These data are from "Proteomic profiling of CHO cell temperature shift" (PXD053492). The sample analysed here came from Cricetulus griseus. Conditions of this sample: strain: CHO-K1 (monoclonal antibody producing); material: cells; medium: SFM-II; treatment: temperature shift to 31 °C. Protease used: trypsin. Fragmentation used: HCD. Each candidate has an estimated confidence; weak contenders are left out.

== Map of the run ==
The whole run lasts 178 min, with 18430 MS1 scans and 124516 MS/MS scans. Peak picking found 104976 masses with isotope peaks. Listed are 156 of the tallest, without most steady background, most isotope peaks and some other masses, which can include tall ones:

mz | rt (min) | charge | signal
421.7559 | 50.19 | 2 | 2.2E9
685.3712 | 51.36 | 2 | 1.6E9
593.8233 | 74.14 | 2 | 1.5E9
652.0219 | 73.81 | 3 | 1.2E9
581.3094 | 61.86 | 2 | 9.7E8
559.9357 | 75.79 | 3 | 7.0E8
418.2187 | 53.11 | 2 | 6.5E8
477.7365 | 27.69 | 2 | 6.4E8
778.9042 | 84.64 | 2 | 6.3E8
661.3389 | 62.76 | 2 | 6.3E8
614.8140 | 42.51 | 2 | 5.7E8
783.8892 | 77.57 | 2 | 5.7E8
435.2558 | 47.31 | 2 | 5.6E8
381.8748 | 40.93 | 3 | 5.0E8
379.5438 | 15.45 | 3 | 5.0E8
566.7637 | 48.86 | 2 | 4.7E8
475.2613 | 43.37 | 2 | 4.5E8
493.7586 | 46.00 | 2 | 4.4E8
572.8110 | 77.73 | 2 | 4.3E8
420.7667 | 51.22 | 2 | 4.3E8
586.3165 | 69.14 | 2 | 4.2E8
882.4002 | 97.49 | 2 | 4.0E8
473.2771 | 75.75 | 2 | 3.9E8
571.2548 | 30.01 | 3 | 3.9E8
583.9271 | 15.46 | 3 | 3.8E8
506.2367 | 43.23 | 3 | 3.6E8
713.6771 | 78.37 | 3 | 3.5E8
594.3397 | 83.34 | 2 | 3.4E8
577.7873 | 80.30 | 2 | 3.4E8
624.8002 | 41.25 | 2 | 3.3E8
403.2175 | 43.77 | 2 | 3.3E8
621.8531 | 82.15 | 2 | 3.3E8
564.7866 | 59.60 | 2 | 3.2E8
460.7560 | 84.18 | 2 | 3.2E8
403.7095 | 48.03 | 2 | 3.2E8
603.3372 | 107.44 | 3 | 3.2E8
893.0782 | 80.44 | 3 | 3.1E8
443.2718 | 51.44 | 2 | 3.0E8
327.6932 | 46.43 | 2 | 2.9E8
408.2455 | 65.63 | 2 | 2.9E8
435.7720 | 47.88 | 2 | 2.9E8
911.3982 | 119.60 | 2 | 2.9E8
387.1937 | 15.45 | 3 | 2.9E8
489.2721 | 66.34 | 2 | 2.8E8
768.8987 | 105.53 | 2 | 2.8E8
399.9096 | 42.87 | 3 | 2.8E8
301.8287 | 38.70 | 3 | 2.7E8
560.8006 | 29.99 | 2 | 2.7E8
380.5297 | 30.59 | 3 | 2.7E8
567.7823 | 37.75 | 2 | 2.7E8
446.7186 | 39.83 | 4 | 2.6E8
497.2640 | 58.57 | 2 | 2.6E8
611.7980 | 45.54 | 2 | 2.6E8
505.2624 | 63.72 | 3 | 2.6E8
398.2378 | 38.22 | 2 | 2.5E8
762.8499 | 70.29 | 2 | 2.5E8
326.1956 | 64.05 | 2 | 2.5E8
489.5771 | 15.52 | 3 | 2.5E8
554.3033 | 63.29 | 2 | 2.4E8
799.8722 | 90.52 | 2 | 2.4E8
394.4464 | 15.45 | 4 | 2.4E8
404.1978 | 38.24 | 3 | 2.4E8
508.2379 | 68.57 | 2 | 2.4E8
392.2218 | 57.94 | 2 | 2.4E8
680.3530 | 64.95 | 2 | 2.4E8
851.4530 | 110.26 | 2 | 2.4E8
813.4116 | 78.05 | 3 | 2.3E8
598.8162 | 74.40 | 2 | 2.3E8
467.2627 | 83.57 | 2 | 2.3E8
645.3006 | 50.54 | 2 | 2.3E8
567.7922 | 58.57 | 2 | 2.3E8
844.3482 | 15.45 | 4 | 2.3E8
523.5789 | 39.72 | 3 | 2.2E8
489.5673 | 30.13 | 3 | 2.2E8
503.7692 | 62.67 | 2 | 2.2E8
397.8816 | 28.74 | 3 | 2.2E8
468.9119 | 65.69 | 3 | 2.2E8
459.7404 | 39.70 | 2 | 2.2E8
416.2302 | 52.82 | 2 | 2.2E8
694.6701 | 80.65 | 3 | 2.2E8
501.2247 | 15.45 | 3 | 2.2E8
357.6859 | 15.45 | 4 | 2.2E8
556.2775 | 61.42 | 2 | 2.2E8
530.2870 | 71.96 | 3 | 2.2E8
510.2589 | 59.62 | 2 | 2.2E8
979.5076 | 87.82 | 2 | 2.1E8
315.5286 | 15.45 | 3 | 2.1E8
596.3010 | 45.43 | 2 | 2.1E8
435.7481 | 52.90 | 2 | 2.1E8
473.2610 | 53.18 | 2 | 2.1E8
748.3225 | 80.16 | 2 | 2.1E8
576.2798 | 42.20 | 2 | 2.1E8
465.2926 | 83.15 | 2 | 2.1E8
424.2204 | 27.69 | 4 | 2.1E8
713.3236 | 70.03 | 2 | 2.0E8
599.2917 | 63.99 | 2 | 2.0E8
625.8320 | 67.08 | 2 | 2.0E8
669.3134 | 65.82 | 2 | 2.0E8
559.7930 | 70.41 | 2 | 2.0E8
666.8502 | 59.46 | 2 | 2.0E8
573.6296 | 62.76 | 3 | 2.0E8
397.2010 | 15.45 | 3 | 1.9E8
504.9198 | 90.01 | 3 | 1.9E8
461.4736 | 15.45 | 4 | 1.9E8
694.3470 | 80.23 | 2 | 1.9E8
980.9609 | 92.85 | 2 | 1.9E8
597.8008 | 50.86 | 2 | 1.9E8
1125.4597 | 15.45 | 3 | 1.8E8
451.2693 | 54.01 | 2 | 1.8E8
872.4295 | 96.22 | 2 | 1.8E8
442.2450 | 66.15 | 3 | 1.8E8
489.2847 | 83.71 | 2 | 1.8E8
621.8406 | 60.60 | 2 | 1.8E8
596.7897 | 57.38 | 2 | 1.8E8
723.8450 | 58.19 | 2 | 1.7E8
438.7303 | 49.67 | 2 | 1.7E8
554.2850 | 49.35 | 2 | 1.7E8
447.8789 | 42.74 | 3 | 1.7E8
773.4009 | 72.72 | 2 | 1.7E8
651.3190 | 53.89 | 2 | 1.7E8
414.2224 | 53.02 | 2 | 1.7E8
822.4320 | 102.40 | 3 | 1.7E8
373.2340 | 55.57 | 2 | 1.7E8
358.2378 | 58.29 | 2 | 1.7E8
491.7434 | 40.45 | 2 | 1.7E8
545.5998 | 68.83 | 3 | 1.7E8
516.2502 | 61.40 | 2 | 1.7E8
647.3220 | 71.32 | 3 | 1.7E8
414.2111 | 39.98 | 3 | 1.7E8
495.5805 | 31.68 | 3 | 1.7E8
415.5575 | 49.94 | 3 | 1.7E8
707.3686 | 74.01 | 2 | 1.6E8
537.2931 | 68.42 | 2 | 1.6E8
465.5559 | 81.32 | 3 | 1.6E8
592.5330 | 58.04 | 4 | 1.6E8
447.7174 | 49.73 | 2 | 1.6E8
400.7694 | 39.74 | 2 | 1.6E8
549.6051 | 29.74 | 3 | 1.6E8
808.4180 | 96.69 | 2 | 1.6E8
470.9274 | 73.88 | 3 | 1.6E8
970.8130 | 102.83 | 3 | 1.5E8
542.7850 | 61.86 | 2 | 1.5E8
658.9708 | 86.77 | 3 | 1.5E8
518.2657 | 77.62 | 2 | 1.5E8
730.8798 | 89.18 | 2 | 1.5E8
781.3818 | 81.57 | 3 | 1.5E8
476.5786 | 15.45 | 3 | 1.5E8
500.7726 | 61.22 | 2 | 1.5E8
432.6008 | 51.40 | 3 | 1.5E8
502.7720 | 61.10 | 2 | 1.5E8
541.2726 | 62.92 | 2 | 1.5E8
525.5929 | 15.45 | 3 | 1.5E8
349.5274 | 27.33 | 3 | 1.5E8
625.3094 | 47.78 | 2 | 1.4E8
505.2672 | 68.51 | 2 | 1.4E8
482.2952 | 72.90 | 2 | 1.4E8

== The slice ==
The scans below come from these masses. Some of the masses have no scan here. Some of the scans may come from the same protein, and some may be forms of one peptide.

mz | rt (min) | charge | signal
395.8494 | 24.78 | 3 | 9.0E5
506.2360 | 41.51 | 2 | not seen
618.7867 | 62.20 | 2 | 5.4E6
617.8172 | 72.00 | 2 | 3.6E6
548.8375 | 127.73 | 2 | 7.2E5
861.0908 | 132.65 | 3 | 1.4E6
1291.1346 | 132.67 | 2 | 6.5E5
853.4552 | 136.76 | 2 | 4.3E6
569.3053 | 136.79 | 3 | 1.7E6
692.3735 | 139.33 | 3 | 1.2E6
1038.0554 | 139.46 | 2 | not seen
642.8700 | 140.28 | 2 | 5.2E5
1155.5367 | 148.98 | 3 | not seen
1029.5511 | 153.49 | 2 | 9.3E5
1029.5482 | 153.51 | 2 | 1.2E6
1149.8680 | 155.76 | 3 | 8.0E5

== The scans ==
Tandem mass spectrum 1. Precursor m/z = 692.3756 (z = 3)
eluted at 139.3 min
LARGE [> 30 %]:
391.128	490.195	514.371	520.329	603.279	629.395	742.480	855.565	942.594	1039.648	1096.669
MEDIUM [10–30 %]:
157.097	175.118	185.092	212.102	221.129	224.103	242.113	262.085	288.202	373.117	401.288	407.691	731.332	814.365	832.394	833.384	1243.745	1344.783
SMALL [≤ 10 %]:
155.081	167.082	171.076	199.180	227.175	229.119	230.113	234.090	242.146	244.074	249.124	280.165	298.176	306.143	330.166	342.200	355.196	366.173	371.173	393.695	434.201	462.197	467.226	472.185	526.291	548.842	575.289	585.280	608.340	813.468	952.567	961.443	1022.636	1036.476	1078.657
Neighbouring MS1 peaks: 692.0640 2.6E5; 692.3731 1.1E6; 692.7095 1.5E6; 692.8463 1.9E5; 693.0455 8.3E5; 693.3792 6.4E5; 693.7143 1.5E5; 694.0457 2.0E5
Fragment annotation: int(GP) at 155.081 | int(PS-CO) at 157.097 | int(PS-H2O) at 167.082 | y1 at 175.118 | int(PS) at 185.092 | int(LL-CO) at 199.180 | int(QT-H2O) at 212.102 | int(TF-CO) at 221.129 | int(GPS-H2O) at 224.103 | int(LL) at 227.175 | int(EV) at 229.119 | int(QT) at 230.113 | a2 at 234.090 | int(GPS) at 242.113 | b2-H2O at 244.074 | int(TF) at 249.124 | b2 at 262.085 | int(PSL-H2O) at 280.165 | y2 at 288.202 | int(PSL) at 298.176 | int(TFG) at 306.143 | int(TEV) at 330.166 | int(EVI) at 342.200 | int(GPSL) at 355.196 | b3-H2O at 373.117 | b3 at 391.128 | y3 at 401.288 | int(QTFG) at 434.201 | a4 at 462.197 | b4-H2O at 472.185 | b4 at 490.195 | y4 at 514.371 | y9^2 at 520.329 | y10^2 at 548.842 | b5 at 603.279 | y5 at 629.395 | b6 at 731.332 | y6 at 742.480 | b7-H2O at 814.365 | b7 at 832.394 | y7 at 855.565 | y8 at 942.594 | b8-H2O at 961.443 | b9 at 1036.476 | y9 at 1039.648 | y10-H2O at 1078.657 | y10 at 1096.669 | y11 at 1243.745 | y12 at 1344.783
Top candidate: C(cam)TEVIQTFGPSLLDILLR
ID confidence: 99%

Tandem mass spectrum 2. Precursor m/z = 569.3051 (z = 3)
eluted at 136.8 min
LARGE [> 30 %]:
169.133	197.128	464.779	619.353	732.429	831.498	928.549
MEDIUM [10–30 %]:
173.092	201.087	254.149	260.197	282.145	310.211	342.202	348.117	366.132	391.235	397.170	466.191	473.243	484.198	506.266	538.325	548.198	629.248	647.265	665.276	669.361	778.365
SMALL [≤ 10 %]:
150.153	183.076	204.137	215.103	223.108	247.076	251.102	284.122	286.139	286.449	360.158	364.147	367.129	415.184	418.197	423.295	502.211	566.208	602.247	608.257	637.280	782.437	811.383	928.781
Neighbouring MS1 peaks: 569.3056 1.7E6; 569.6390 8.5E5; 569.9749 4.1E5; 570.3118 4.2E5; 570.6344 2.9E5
Fragment annotation: int(PV-CO) at 169.133 | a2 at 173.092 | b2-H2O at 183.076 | int(PV) at 197.128 | b2 at 201.087 | int(VD) at 215.103 | int(SY-CO) at 223.108 | int(DM) at 247.076 | int(SY) at 251.102 | y2 at 260.197 | b3-H2O at 282.145 | int(AVD) at 286.139 | int(LPV) at 310.211 | int(ILD) at 342.202 | int(DSY-H2O) at 348.117 | int(LDM) at 360.158 | int(DSY) at 366.132 | y3 at 391.235 | b4-H2O at 397.170 | b4 at 415.184 | int(LPVI) at 423.295 | y8^2 at 464.779 | int(ILDM) at 473.243 | b5-H2O at 484.198 | b5 at 502.211 | y4 at 506.266 | int(PVILD) at 538.325 | y5 at 619.353 | a6 at 637.280 | b6-H2O at 647.265 | b6 at 665.276 | int(PVILDM) at 669.361 | y6 at 732.429 | b7 at 778.365 | y7 at 831.498 | y8 at 928.549
Top candidate: EAVDSYLPVILDMIK
ID confidence: 99%

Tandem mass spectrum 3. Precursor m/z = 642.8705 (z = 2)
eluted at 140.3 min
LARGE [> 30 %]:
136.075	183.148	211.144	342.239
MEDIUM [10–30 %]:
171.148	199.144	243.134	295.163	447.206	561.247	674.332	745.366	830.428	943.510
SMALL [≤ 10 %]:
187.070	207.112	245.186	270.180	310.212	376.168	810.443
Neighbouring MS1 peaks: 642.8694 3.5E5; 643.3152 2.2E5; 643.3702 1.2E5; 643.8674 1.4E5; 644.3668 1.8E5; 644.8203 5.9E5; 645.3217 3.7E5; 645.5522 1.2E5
Fragment annotation: a2 at 171.148 | b2 at 199.144 | y2 at 245.186 | b3 at 270.180 | y3 at 342.239 | int(PFM) at 376.168 | int(APFM) at 447.206 | int(PFMAN) at 561.247 | int(PFMANI) at 674.332 | b8 at 830.428 | b9 at 943.510
Top candidate: VVAPFMANIPLL
ID confidence: 90%

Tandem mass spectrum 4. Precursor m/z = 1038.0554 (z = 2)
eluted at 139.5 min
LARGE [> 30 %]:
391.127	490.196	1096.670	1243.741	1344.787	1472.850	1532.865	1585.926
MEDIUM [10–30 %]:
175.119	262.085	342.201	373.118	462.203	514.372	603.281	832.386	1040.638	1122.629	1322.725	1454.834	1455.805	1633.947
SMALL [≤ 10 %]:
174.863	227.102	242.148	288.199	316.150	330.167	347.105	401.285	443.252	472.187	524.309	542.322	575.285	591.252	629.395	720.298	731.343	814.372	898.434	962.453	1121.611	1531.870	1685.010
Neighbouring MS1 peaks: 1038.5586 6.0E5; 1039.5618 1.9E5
The same neutral mass as scan 1, at another charge and at about the same time. Shared peaks include that scan's y1, y2, y3, y4, y5, y10, y11 and y12.
Fragment annotation: y1 at 175.119 | int(IQ) at 242.148 | b2 at 262.085 | y2 at 288.199 | int(TEV) at 330.167 | int(EVI) at 342.201 | b3-H2O at 373.118 | b3 at 391.127 | y3 at 401.285 | int(TEVI) at 443.252 | a4 at 462.203 | b4-H2O at 472.187 | b4 at 490.196 | y4 at 514.372 | a5 at 575.285 | b5 at 603.281 | y5 at 629.395 | b6 at 731.343 | b7-H2O at 814.372 | b7 at 832.386 | y10 at 1096.670 | y11 at 1243.741 | y12 at 1344.787 | y13-H2O at 1454.834 | y13-NH3 at 1455.805 | y13 at 1472.850 | y14 at 1585.926 | y15 at 1685.010
Top candidate: C(cam)TEVIQTFGPSLLDILLR
ID confidence: 99%

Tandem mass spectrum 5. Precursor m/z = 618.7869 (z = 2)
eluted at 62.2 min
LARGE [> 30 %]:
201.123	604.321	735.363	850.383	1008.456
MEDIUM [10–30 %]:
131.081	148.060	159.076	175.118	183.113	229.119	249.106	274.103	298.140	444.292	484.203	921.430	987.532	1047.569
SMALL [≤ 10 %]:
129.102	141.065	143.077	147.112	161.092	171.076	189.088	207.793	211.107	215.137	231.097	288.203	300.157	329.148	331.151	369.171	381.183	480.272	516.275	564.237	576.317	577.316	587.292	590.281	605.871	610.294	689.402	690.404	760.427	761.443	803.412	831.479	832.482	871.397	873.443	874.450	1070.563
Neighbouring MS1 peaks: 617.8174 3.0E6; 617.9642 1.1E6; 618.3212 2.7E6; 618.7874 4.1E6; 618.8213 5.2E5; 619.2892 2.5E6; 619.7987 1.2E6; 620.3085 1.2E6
Fragment annotation: int(SA-CO) at 131.081 | int(SA-H2O) at 141.065 | int(SA) at 159.076 | y1 at 175.118 | a2 at 201.123 | b2-H2O at 211.107 | b2 at 229.119 | int(SAD) at 274.103 | y2 at 288.203 | b3-H2O at 298.140 | b4-H2O at 369.171 | y4 at 444.292 | b5-H2O at 484.203 | y5-NH3 at 587.292 | y5 at 604.321 | y6 at 735.363 | y7 at 850.383 | y8 at 921.430 | y9 at 1008.456
Top candidate: EVSADMC(cam)GVIR
ID confidence: 99%

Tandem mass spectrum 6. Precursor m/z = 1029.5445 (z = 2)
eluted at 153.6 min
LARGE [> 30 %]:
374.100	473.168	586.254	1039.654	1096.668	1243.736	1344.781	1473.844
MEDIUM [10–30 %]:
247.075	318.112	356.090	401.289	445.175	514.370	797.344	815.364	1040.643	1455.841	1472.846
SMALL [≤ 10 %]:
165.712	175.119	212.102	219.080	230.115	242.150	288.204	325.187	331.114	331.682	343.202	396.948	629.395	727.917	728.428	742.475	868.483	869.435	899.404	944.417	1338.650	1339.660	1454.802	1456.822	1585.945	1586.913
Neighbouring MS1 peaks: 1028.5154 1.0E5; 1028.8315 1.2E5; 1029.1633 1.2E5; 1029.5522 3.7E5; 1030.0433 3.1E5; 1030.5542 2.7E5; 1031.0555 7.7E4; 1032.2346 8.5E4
Relative to scan 4, this peptide measures about 17.02 Da lighter. Recurring here: scan 4's y3, y4, y5, y10, y11, y12, y13 and y14. Moved by the same mass: scan 4's b3 to 374.100, b4 to 473.168, b5 to 586.254, b7 to 815.364.
Fragment annotation: y1 at 175.119 | int(QT-H2O) at 212.102 | int(QT) at 230.115 | int(IQ) at 242.150 | y2 at 288.204 | b3-H2O at 356.090 | b3 at 374.100 | y3 at 401.289 | a4 at 445.175 | b4 at 473.168 | y4 at 514.370 | b5 at 586.254 | y5 at 629.395 | y13-H2O^2 at 727.917 | y13-NH3^2 at 728.428 | y6 at 742.475 | b7-H2O at 797.344 | b7 at 815.364 | b8-H2O at 944.417 | y9 at 1039.654 | y10 at 1096.668 | y11 at 1243.736 | y12 at 1344.781 | y13-NH3 at 1455.841 | y13 at 1472.846 | y13 M+1 at 1473.844 | y14 at 1585.945
Top candidate: C(pyrocam)TEVIQTFGPSLLDILLR
ID confidence: 70%

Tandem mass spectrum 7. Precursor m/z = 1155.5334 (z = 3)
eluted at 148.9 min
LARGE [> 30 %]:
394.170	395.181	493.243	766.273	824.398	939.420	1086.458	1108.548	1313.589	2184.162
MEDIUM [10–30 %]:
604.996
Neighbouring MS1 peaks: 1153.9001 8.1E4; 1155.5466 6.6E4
Fragment annotation: y3 at 394.170 | y4 at 493.243 | b6 at 766.273 | y7 at 824.398 | y8 at 939.420 | y9 at 1086.458 | y11 at 1313.589
Top candidate: EC(cam)DDFVSEYEPLLVEILVQVM(ox)DPSFVC(cam)SK picked at isotope +1
ID confidence: 90%

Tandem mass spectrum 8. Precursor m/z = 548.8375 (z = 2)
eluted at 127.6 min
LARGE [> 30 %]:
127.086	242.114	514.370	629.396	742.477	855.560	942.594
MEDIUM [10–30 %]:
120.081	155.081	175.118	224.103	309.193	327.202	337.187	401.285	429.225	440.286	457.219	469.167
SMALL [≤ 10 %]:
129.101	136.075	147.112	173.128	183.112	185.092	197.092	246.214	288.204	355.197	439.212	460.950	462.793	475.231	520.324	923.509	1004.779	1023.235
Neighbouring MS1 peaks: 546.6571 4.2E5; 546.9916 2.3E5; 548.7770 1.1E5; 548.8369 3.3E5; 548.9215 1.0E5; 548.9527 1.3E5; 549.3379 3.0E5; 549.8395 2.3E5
Relative to scan 4, this peptide measures about 978.44 Da lighter. Shared peaks include scan 4's y1, y2, y3, y4 and y5.
Fragment annotation: a2 at 127.086 | b2 at 155.081 | y1 at 175.118 | int(PS) at 185.092 | b3-H2O at 224.103 | b3 at 242.114 | y2 at 288.204 | a4 at 327.202 | b4-H2O at 337.187 | b4 at 355.197 | y3 at 401.285 | y8-H2O^2 at 462.793 | y4 at 514.370 | y9^2 at 520.324 | y5 at 629.396 | y6 at 742.477 | y7 at 855.560 | y8 at 942.594
Top candidate: GPSLLDILLR
ID confidence: 99%

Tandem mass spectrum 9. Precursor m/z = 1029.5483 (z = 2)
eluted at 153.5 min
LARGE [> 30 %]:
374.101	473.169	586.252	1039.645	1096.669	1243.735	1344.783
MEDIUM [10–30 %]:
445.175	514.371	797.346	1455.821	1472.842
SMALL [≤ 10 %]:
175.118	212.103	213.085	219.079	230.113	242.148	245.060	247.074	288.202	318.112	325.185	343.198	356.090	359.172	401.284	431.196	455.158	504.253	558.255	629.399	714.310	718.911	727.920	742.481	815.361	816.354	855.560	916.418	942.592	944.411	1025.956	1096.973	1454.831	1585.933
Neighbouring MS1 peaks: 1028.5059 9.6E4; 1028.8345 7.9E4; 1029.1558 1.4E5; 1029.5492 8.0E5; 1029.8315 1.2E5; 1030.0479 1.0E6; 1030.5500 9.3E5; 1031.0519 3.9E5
Against scan 4, the neutral mass is about 17.01 Da lighter. The peaks in common include that scan's y3, y4, y5, y10, y11, y12, y13 and y14. Moved by the same mass: that scan's b7 to 815.361.
Fragment annotation: y1 at 175.118 | int(QT-H2O) at 212.103 | int(QT) at 230.113 | int(IQ) at 242.148 | b2 at 245.060 | y2 at 288.202 | int(IQT-H2O) at 325.185 | int(IQT) at 343.198 | b3-H2O at 356.090 | b3 at 374.101 | y3 at 401.284 | a4 at 445.175 | b4-H2O at 455.158 | b4 at 473.169 | y4 at 514.371 | a5 at 558.255 | b5 at 586.252 | y5 at 629.399 | b6 at 714.310 | y13-H2O^2 at 727.920 | y6 at 742.481 | b7-H2O at 797.346 | b7 at 815.361 | y7 at 855.560 | y8 at 942.592 | b8-H2O at 944.411 | y9 at 1039.645 | y10 at 1096.669 | y11 at 1243.735 | y12 at 1344.783 | y13-H2O at 1454.831 | y13-NH3 at 1455.821 | y13 at 1472.842 | y14 at 1585.933
Top candidate: C(pyrocam)TEVIQTFGPSLLDILLR
ID confidence: 75%

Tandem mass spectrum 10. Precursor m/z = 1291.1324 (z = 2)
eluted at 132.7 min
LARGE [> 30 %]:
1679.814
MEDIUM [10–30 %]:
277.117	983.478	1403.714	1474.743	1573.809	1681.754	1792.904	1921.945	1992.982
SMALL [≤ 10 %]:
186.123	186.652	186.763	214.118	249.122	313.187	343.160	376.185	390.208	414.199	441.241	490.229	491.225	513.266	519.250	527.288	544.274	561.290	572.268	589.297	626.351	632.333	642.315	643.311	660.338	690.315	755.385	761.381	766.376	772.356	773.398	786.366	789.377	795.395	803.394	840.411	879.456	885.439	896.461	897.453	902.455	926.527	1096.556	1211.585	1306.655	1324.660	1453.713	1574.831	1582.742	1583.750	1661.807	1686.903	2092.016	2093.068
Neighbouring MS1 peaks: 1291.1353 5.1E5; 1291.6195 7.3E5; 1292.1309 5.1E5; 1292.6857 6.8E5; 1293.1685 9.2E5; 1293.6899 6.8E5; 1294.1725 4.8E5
Fragment annotation: int(VN-CO) at 186.123 | int(VN) at 214.118 | a2 at 249.122 | b2 at 277.117 | int(VNV) at 313.187 | int(EVN) at 343.160 | b3 at 376.185 | y3 at 390.208 | int(NVAE) at 414.199 | b4 at 490.229 | y4 at 519.250 | b5-NH3 at 572.268 | b5 at 589.297 | y5 at 632.333 | b6-H2O at 642.315 | b6-NH3 at 643.311 | b6 at 660.338 | a7 at 761.381 | b7-NH3 at 772.356 | b7 at 789.377 | y6 at 795.395 | y14^2 at 840.411 | b8-NH3 at 885.439 | y7 at 896.461 | b8 at 902.455 | y8 at 983.478 | y9 at 1096.556 | y10 at 1211.585 | y11-H2O at 1306.655 | y11 at 1324.660 | y12 at 1453.713 | y13 at 1582.742 | y13 M+1 at 1583.750 | y14-H2O at 1661.807 | y14 at 1679.814 | y15 at 1792.904 | y16 at 1921.945 | y17 at 1992.982 | y18 at 2092.016
Top candidate: FEVNVAELPEEIDISTYIEQSR
ID confidence: 99%

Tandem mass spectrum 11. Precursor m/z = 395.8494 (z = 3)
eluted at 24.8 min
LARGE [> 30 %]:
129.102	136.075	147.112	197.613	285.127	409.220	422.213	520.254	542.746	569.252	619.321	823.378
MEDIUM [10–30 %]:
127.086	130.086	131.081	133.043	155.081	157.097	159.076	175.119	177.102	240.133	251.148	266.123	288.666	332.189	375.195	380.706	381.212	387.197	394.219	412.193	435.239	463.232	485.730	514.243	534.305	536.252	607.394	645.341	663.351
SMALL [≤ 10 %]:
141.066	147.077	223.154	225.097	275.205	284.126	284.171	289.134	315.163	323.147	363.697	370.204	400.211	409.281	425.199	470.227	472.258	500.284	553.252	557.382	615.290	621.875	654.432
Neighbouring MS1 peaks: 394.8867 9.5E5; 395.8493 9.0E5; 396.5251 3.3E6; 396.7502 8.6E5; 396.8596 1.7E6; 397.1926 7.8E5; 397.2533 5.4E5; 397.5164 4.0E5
Fragment annotation: y1-H2O at 129.102 | y1-NH3 at 130.086 | a2 at 131.081 | immonium C(cam) at 133.043 | b2-H2O at 141.066 | y1 at 147.112 | b2 at 159.076 | y2 at 275.205 | y6^2 at 412.193 | y3 at 435.239 | y7^2 at 485.730 | y8^2 at 514.243 | y4 at 534.305 | y9^2 at 542.746 | y5-H2O at 645.341 | y5 at 663.351 | y6 at 823.378
Top candidate: TGGFC(cam)EVC(cam)KK
ID confidence: 99%

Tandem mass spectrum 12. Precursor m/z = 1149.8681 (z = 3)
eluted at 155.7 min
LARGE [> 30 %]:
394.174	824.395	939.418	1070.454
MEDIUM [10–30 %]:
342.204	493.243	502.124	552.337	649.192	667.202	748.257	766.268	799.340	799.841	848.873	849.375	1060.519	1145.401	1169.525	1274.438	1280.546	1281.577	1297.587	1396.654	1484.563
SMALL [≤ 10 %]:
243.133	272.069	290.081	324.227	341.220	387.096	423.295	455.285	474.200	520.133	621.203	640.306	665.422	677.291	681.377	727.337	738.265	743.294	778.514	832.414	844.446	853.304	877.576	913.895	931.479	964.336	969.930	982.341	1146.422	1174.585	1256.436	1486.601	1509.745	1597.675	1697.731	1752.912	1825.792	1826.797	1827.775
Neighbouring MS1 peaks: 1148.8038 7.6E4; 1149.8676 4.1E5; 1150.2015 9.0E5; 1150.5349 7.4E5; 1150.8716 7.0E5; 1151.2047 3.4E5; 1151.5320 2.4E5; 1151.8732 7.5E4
Fragment annotation: int(EI) at 243.133 | b2-H2O at 272.069 | b2 at 290.081 | int(PLL) at 324.227 | int(LVE) at 342.204 | b3-H2O at 387.096 | y3 at 394.174 | int(PLLV) at 423.295 | int(LLVE) at 455.285 | int(QVMD) at 474.200 | y4 at 493.243 | b4-H2O at 502.124 | b4 at 520.133 | int(PLLVE) at 552.337 | y5 at 640.306 | b5-H2O at 649.192 | int(PLLVEI) at 665.422 | b5 at 667.202 | y6 at 727.337 | b6-H2O at 748.257 | b6 at 766.268 | y7 at 824.395 | b7 at 853.304 | y8 at 939.418 | b8-H2O at 964.336 | b8 at 982.341 | y9 at 1070.454 | b9 at 1145.401 | y10 at 1169.525 | b10-H2O at 1256.436 | b10 at 1274.438 | y11-NH3 at 1280.546 | y11 at 1297.587 | y12 at 1396.654 | b12 at 1484.563 | y13 at 1509.745 | b13 at 1597.675 | b15 at 1825.792 | b15 M+1 at 1826.797
Top candidate: EC(cam)DDFVSEYEPLLVEILVQVMDPSFVC(cam)SK
ID confidence: 99%

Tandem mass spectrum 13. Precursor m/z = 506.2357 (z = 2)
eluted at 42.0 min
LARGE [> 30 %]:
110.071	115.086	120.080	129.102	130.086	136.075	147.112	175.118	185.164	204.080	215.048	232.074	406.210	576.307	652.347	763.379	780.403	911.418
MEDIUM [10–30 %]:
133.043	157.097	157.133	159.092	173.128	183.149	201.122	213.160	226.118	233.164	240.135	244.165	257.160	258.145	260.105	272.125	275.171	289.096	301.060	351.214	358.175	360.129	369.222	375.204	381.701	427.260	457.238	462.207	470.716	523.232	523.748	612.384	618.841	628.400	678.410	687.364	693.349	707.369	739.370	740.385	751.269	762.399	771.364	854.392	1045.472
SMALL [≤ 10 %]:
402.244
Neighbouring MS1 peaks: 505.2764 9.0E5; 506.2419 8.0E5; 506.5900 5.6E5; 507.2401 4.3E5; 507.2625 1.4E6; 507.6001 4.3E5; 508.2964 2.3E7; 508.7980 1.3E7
Fragment annotation: immonium F at 120.080 | y1-H2O at 129.102 | y1-NH3 at 130.086 | immonium C(cam) at 133.043 | y1 at 147.112 | a2 at 204.080 | b2 at 232.074 | y2-H2O at 257.160 | y2-NH3 at 258.145 | y2 at 275.171 | b3 at 360.129 | int(QFV) at 375.204 | y3 at 406.210 | y7-NH3^2 at 462.207 | y7^2 at 470.716 | y5 at 652.347 | y6-NH3 at 763.379 | y6 at 780.403
Top candidate: AC(cam)QFVMQK
ID confidence: 90%
Apparently also in the isolation window: VGDYGSLSGR, 2+, precursor 505.75. Ions: b2 at 157.097 | y1 at 175.118 | b3 at 272.125 | y6 at 576.307 | y7 at 739.370 | y8 at 854.392 | y9 at 911.418

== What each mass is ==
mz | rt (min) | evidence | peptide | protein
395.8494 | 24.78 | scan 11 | TGGFC(cam)EVC(cam)KK | Psap
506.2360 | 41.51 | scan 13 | AC(cam)QFVMQK | Psap
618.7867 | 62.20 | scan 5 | EVSADMC(cam)GVIR | Psap
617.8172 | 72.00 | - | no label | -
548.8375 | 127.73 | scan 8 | GPSLLDILLR | Psap
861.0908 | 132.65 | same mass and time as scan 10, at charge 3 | FEVNVAELPEEIDISTYIEQSR | a variant or close relative of Ddx39b
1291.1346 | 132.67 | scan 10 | FEVNVAELPEEIDISTYIEQSR | a variant or close relative of Ddx39b
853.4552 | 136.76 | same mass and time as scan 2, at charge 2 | EAVDSYLPVILDMIK | Psap
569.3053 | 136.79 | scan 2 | EAVDSYLPVILDMIK | Psap
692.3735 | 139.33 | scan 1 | C(cam)TEVIQTFGPSLLDILLR | Psap
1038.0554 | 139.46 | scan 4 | C(cam)TEVIQTFGPSLLDILLR | Psap
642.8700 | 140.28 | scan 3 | VVAPFMANIPLL | Psap
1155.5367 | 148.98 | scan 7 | EC(cam)DDFVSEYEPLLVEILVQVM(ox)DPSFVC(cam)SK picked at isotope +1 | Psap
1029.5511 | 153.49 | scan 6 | C(pyrocam)TEVIQTFGPSLLDILLR (uncertain) | Psap, if the peptide is right
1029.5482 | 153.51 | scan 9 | C(pyrocam)TEVIQTFGPSLLDILLR (uncertain) | Psap, if the peptide is right
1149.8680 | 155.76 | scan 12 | EC(cam)DDFVSEYEPLLVEILVQVMDPSFVC(cam)SK | Psap

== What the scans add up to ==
- Scans 1, 2, 3, 4, 5, 7, 8, 11, 12 and 13: 8 peptides of Prosaposin (Psap, A0A9J7J6G5). These scans cover residues 108-122, 167-178, 305-312, 345-373, 411-420 and 456-484 of its 530 residues. Scans 6 and 9 may belong here too.